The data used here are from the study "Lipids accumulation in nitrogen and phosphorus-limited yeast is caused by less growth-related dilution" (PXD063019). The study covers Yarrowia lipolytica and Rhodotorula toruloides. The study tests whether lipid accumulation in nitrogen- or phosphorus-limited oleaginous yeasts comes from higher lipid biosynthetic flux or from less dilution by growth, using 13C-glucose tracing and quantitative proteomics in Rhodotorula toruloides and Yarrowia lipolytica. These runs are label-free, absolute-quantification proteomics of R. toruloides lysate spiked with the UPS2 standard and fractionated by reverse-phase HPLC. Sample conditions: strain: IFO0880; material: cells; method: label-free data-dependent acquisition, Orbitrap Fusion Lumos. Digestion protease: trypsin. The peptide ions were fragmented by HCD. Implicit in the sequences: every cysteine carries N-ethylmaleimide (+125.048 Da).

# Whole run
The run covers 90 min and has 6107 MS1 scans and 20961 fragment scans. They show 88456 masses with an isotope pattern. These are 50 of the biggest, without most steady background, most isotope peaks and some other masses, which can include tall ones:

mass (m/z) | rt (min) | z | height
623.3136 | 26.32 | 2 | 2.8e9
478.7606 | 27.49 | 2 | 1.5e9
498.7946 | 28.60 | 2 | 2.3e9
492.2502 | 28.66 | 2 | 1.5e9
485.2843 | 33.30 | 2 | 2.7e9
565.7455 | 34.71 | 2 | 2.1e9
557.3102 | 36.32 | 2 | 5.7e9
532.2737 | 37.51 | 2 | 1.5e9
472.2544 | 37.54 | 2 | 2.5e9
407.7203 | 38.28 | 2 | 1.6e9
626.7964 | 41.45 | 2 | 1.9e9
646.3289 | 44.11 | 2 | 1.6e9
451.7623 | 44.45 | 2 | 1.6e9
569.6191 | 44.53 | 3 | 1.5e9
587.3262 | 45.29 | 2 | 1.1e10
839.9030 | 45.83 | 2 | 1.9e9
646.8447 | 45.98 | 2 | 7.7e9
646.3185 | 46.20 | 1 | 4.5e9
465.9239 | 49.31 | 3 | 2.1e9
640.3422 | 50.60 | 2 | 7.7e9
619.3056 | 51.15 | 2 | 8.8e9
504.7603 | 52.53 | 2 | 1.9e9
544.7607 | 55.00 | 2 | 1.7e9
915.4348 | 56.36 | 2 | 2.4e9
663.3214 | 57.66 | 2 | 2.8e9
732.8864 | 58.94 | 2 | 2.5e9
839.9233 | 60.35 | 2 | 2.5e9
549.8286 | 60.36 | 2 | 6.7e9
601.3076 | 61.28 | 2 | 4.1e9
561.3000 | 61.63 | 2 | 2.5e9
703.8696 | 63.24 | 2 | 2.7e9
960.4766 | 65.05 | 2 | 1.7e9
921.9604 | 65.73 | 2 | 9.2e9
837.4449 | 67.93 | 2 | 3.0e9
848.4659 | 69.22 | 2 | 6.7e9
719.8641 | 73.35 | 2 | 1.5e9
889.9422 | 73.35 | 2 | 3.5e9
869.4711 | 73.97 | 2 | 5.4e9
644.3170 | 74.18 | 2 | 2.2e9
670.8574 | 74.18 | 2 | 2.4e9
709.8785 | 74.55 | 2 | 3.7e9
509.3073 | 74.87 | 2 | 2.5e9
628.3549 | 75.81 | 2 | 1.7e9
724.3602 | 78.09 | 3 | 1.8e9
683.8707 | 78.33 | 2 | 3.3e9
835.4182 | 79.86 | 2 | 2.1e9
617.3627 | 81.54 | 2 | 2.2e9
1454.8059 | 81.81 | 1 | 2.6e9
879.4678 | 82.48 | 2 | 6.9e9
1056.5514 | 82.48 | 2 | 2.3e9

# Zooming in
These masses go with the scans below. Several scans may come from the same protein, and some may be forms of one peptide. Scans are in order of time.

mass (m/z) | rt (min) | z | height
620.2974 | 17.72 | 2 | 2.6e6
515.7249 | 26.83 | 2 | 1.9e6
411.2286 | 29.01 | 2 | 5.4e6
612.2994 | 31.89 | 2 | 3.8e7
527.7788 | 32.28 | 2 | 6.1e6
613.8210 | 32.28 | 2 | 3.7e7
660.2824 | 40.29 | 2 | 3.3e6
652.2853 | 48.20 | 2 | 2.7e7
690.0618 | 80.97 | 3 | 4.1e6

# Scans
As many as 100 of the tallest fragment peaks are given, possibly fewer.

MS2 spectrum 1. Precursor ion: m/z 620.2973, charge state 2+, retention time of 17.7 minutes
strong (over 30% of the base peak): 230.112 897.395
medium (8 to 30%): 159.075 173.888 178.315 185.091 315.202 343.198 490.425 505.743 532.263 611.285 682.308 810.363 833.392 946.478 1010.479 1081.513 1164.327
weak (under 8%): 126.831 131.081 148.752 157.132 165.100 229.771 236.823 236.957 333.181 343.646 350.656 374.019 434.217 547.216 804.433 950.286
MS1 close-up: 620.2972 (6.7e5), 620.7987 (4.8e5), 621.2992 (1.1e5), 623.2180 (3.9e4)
Fragment assignments: 333.18 y3, 434.22 y4, 682.31 y6, 810.36 y7, 897.40 y8, 1010.48 y9, 505.74 y9++, 1081.51 y10, 159.08 b2, 230.11 b3, 343.20 b4, 833.39 y8-CH4SO, 946.48 y9-CH4SO, 532.26 y10-H2O++, 131.08 a2, 315.20 a4, 611.29 parent-H2O++
Interpretation: TGALSQM[+15.9949]TTGEK
Est. probability: 99%
Source protein: RHTO0S01e10330g1_1 (RHTO0S_01e10330g, A0A061AEL1)

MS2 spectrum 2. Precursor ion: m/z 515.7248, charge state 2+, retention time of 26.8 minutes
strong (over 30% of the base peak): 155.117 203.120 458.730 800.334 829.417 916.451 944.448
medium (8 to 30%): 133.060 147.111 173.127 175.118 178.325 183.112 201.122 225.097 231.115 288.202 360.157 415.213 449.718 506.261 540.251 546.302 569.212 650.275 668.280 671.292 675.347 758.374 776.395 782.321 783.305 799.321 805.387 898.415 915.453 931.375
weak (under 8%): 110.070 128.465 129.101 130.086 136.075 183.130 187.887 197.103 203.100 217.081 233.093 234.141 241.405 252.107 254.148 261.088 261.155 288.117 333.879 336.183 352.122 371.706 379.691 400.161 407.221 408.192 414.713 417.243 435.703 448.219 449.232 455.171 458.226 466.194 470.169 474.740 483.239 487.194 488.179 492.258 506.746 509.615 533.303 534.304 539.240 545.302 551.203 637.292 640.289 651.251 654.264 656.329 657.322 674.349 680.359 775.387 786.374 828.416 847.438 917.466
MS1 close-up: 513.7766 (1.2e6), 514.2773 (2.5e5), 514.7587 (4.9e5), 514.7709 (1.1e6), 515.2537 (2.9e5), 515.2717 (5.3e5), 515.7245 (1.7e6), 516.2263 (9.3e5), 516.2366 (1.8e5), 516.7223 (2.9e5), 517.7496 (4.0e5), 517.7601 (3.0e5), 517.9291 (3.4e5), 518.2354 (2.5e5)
Fragment assignments: 133.06 y1, 483.24 y4, 540.25 y5, 671.29 y6, 800.33 y7, 931.38 y8, 466.19 y8++, 231.12 b2, 360.16 b3, 799.32 b7, 400.16 b7++, 654.26 y6-NH3, 782.32 y7-H2O, 783.31 y7-NH3, 203.12 a2, 455.17 internal EMGH, 110.07 imm(H)
Interpretation: VMEMGHNVN
Est. probability: 99%
Source protein: BY PROTMAP: gi|647394773|emb|CDR36007.1| RHTO0S01e12134g1_1 [Rhodosporidium toruloides] (FGENESH: predicted gene_2.362, A0A0K3C9M3)

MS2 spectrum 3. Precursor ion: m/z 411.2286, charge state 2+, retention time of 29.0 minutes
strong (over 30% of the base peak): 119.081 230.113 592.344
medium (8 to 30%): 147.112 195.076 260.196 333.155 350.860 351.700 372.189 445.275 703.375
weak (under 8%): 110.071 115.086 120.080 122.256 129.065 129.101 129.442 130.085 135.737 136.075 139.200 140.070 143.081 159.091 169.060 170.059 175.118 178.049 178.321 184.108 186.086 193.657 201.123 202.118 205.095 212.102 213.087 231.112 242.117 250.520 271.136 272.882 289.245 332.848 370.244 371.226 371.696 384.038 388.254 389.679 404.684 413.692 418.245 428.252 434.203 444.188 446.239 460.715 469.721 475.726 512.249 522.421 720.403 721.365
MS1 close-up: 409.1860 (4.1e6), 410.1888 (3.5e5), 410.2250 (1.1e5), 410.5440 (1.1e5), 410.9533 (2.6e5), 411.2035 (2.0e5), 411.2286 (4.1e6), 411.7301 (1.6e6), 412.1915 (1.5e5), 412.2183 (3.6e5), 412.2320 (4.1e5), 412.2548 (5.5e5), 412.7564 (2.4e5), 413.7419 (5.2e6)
Fragment assignments: 147.11 y1, 260.20 y2, 388.25 y3, 445.28 y4, 592.34 y5, 720.40 y6, 230.11 b2, 434.20 b4, 129.10 y1-H2O, 130.09 y1-NH3, 370.24 y3-H2O, 371.23 y3-NH3, 428.25 y4-NH3, 703.38 y6-NH3, 212.10 b2-H2O, 213.09 b2-NH3, 202.12 a2, 186.09 internal GQ, 205.10 internal FG, 333.16 internal QFG, 446.24 internal FGQI, 120.08 imm(F)
Interpretation: TQFGQIK
Est. probability: 99%
Source protein: Proteophosphoglycan ppg4 (FGENESH: predicted gene_1.741, A0A0K3C8R8)

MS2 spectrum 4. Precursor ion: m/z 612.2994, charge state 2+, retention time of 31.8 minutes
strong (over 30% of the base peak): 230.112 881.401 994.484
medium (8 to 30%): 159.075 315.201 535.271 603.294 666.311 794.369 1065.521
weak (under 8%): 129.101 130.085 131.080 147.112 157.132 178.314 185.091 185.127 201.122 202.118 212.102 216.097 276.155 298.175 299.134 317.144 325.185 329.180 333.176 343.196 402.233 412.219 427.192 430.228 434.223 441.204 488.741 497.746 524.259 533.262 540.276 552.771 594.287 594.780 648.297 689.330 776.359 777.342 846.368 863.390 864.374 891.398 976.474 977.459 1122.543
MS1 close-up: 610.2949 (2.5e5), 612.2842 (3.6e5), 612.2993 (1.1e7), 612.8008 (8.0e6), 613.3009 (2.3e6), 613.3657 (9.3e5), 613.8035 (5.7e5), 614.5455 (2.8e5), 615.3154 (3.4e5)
Relative to scan 1, this peptide measures about 16.00 Da lighter. Recurring here: that scan's b2, b3, b4, y3 and y4. Shifted by that mass, divided by the ion's charge: that scan's y6 to 666.31, y7 to 794.37, y8 to 881.40, y9 to 994.48, y9++ to 497.75.
Fragment assignments: 147.11 y1, 276.16 y2, 333.18 y3, 434.22 y4, 535.27 y5, 666.31 y6, 794.37 y7, 881.40 y8, 441.20 y8++, 994.48 y9, 497.75 y9++, 1065.52 y10, 533.26 y10++, 1122.54 y11, 159.08 b2, 230.11 b3, 343.20 b4, 430.23 b5, 689.33 b7, 129.10 y1-H2O, 130.09 y1-NH3, 648.30 y6-H2O, 776.36 y7-H2O, 777.34 y7-NH3, 863.39 y8-H2O, 864.37 y8-NH3, 976.47 y9-H2O, 977.46 y9-NH3, 488.74 y9-H2O++, 524.26 y10-H2O++, 552.77 y11-H2O++, 212.10 b3-H2O, 325.19 b4-H2O, 412.22 b5-H2O, 540.28 b6-H2O, 131.08 a2, 202.12 a3, 315.20 a4, 402.23 a5, 603.29 parent-H2O++, 157.13 internal AL-CO, 185.13 internal AL, 201.12 internal LS, 216.10 internal SQ, 329.18 internal LSQ
Interpretation: TGALSQMTTGEK
Est. probability: 99%
Source protein: RHTO0S01e10330g1_1 (RHTO0S_01e10330g, A0A061AEL1)

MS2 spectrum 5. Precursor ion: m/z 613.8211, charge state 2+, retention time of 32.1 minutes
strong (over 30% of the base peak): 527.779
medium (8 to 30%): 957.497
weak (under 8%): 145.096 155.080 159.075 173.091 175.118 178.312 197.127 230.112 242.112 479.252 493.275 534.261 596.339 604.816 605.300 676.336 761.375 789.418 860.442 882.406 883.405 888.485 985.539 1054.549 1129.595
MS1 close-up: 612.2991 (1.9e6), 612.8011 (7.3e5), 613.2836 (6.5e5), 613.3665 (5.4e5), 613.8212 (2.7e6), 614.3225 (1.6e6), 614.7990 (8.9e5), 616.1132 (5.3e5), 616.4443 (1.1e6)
Fragment assignments: 175.12 y1, 761.38 y6, 860.44 y7, 957.50 y8, 479.25 y8++, 1054.55 y9, 527.78 y9++, 173.09 b2, 155.08 b2-H2O, 145.10 a2, 604.82 parent-H2O++, 605.30 parent-NH3++, 197.13 internal PV
Interpretation: ATPPVQEESIR
Est. probability: 99%
Source protein: BY PROTMAP: gi|647394773|emb|CDR36007.1| RHTO0S01e12134g1_1 [Rhodosporidium toruloides] (FGENESH: predicted gene_2.362, A0A0K3C9M3)

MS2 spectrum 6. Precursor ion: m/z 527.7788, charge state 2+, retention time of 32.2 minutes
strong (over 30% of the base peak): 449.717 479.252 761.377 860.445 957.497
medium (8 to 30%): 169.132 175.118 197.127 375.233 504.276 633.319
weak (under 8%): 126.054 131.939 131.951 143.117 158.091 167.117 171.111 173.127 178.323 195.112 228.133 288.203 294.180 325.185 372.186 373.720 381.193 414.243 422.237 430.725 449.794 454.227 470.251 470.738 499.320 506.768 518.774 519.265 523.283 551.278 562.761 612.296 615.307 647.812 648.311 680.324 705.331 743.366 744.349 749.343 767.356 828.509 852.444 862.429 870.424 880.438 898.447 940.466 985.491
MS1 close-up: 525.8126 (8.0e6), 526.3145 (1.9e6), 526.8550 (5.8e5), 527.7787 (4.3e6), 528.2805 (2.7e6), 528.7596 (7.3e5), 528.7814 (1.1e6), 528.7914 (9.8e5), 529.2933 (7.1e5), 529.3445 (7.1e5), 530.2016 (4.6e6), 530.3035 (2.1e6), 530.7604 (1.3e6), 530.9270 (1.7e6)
Relative to scan 5, this peptide measures about 172.08 Da lighter. The two peak together, so the shorter may have broken off the longer in the ion source. Shared peaks include that scan's y1, y6, y7, y8 and y8++.
Fragment assignments: 175.12 y1, 288.20 y2, 375.23 y3, 504.28 y4, 633.32 y5, 761.38 y6, 381.19 y6++, 860.45 y7, 430.73 y7++, 957.50 y8, 479.25 y8++, 195.11 b2, 294.18 b3, 422.24 b4, 551.28 b5, 680.32 b6, 767.36 b7, 880.44 b8, 158.09 y1-NH3, 615.31 y5-H2O, 743.37 y6-H2O, 744.35 y6-NH3, 372.19 y6-H2O++, 940.47 y8-NH3, 470.25 y8-H2O++, 470.74 y8-NH3++, 749.34 b7-H2O, 862.43 b8-H2O, 167.12 a2, 523.28 a5, 852.44 a8, 518.77 parent-H2O++, 519.27 parent-NH3++, 169.13 internal PV-CO, 197.13 internal PV, 228.13 internal VQ, 325.19 internal PVQ, 454.23 internal PVQE
Interpretation: PPVQEESIR
Est. probability: 99%
Source protein: BY PROTMAP: gi|647394773|emb|CDR36007.1| RHTO0S01e12134g1_1 [Rhodosporidium toruloides] (FGENESH: predicted gene_2.362, A0A0K3C9M3)

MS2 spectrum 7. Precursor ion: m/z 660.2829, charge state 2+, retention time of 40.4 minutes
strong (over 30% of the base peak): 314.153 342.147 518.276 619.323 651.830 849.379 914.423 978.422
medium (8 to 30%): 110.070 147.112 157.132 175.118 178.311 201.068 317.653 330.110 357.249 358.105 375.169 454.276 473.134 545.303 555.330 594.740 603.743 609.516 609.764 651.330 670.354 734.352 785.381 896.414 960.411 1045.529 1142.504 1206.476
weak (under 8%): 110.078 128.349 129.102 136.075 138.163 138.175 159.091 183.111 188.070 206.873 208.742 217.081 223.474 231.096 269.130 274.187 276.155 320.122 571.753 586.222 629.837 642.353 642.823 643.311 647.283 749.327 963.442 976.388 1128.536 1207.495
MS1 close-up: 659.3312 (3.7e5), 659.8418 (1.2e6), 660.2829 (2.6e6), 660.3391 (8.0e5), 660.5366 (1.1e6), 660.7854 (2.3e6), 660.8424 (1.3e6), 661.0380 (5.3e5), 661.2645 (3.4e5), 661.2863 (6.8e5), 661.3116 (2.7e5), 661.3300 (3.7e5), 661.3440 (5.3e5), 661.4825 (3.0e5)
Fragment assignments: 175.12 y1, 274.19 y2, 518.28 y4, 619.32 y5, 734.35 y6, 849.38 y7, 978.42 y8, 1206.48 y9, 603.74 y9++, 342.15 b2, 586.22 b4, 454.28 y4-CH4SO, 670.35 y6-CH4SO, 785.38 y7-CH4SO, 914.42 y8-CH4SO, 960.41 y8-H2O, 594.74 y9-H2O++, 314.15 a2, 217.08 internal DT, 330.11 internal CE-CO, 358.11 internal CE, 473.13 internal CED
Interpretation: LCEDDTPM[+15.9949]VR
Est. probability: 99%
Source protein: BY PROTMAP: gi|647394773|emb|CDR36007.1| RHTO0S01e12134g1_1 [Rhodosporidium toruloides] (FGENESH: predicted gene_2.362, A0A0K3C9M3)

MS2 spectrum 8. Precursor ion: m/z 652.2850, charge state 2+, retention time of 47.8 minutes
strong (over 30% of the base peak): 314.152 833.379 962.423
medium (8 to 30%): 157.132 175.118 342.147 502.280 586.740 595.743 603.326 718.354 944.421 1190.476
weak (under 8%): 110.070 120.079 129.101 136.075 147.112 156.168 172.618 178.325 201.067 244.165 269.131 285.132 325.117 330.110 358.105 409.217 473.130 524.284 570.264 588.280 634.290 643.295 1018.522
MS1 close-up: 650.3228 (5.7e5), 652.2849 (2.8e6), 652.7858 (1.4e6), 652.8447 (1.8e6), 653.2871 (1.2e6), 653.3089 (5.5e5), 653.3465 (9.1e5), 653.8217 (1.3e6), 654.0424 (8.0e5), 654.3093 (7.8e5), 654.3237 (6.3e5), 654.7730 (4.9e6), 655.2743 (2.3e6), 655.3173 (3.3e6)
Compared with scan 7, this peptide measures about 16.00 Da lighter. Shared peaks include scan 7's b2 and y1. Moved by the same mass: scan 7's y4 to 502.28, y5 to 603.33, y6 to 718.35, y7 to 833.38, y8 to 962.42.
Fragment assignments: 175.12 y1, 502.28 y4, 603.33 y5, 718.35 y6, 833.38 y7, 962.42 y8, 1190.48 y9, 595.74 y9++, 342.15 b2, 586.74 y9-H2O++, 314.15 a2, 330.11 internal CE-CO, 358.11 internal CE, 473.13 internal CED
Interpretation: LCEDDTPMVR
Est. probability: 99%
Source protein: BY PROTMAP: gi|647394773|emb|CDR36007.1| RHTO0S01e12134g1_1 [Rhodosporidium toruloides] (FGENESH: predicted gene_2.362, A0A0K3C9M3)

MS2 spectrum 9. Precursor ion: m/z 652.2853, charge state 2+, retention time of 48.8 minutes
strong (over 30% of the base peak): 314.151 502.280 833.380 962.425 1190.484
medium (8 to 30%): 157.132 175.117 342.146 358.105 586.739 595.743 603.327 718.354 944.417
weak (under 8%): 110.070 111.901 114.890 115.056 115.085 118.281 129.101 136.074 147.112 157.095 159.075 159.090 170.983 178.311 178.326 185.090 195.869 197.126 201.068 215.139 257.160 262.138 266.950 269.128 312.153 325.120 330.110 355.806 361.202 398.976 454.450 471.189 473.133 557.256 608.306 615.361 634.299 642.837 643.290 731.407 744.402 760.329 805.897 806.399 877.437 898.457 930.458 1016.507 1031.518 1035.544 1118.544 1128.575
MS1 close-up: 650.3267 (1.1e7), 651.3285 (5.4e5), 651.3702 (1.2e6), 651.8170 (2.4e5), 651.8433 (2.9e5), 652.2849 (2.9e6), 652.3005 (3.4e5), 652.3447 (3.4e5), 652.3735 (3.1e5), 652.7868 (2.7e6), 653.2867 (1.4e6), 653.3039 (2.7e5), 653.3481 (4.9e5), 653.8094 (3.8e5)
Same precursor as scan 8. The peaks in common include scan 8's y1, y4, y5, y6, y7, y8, y9 and y9++.
Fragment assignments: 175.12 y1, 502.28 y4, 603.33 y5, 718.35 y6, 833.38 y7, 962.43 y8, 1190.48 y9, 595.74 y9++, 342.15 b2, 471.19 b3, 257.16 y2-NH3, 944.42 y8-H2O, 586.74 y9-H2O++, 314.15 a2, 330.11 internal CE-CO, 358.11 internal CE, 473.13 internal CED
Interpretation: LCEDDTPMVR
Est. probability: 99%
Source protein: BY PROTMAP: gi|647394773|emb|CDR36007.1| RHTO0S01e12134g1_1 [Rhodosporidium toruloides] (FGENESH: predicted gene_2.362, A0A0K3C9M3)

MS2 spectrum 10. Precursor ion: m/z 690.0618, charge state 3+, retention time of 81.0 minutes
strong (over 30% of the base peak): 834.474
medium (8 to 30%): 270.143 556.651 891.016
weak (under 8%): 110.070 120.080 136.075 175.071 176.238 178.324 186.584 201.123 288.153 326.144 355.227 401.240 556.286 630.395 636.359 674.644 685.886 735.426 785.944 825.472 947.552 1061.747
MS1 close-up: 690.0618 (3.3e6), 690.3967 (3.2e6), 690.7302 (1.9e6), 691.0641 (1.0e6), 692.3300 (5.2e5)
Fragment assignments: 636.36 y11++, 685.89 y12++, 735.43 y13++, 785.94 y14++, 834.47 y15++, 891.02 y16++, 175.07 b2, 288.15 b3, 401.24 b4, 947.55 b18++, 270.14 b3-H2O, 825.47 b16-NH3++, 201.12 internal SI
Interpretation: SSILPTVVSLSTDRIPNIR
Est. probability: 90%
Source protein: BY PROTMAP: gi|647394773|emb|CDR36007.1| RHTO0S01e12134g1_1 [Rhodosporidium toruloides] (FGENESH: predicted gene_2.362, A0A0K3C9M3)

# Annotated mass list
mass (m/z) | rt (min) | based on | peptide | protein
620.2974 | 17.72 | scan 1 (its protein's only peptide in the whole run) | TGALSQM[+15.9949]TTGEK | RHTO0S01e10330g1_1 (A0A061AEL1) (rests on one peptide)
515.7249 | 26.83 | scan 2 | VMEMGHNVN | BY PROTMAP: gi|647394773|emb|CDR36007.1| RHTO0S01e12134g1_1 [Rhodosporidium toruloides] (A0A0K3C9M3)
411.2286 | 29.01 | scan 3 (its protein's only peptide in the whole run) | TQFGQIK | Proteophosphoglycan ppg4 (A0A0K3C8R8) (rests on one peptide)
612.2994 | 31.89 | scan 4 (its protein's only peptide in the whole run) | TGALSQMTTGEK | RHTO0S01e10330g1_1 (A0A061AEL1) (rests on one peptide)
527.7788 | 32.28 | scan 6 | PPVQEESIR | BY PROTMAP: gi|647394773|emb|CDR36007.1| RHTO0S01e12134g1_1 [Rhodosporidium toruloides] (A0A0K3C9M3)
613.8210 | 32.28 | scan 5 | ATPPVQEESIR | BY PROTMAP: gi|647394773|emb|CDR36007.1| RHTO0S01e12134g1_1 [Rhodosporidium toruloides] (A0A0K3C9M3)
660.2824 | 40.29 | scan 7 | LCEDDTPM[+15.9949]VR | BY PROTMAP: gi|647394773|emb|CDR36007.1| RHTO0S01e12134g1_1 [Rhodosporidium toruloides] (A0A0K3C9M3)
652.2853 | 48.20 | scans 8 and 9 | LCEDDTPMVR | BY PROTMAP: gi|647394773|emb|CDR36007.1| RHTO0S01e12134g1_1 [Rhodosporidium toruloides] (A0A0K3C9M3)
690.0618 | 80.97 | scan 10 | SSILPTVVSLSTDRIPNIR | BY PROTMAP: gi|647394773|emb|CDR36007.1| RHTO0S01e12134g1_1 [Rhodosporidium toruloides] (A0A0K3C9M3)

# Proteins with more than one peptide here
- Scans 2, 5, 6, 7, 8, 9 and 10: 5 peptides of BY PROTMAP: gi|647394773|emb|CDR36007.1| RHTO0S01e12134g1_1 [Rhodosporidium toruloides] (FGENESH: predicted gene_2.362, A0A0K3C9M3). These scans cover residues 158-168, 173-182, 482-490 and 515-533 of its 607 residues.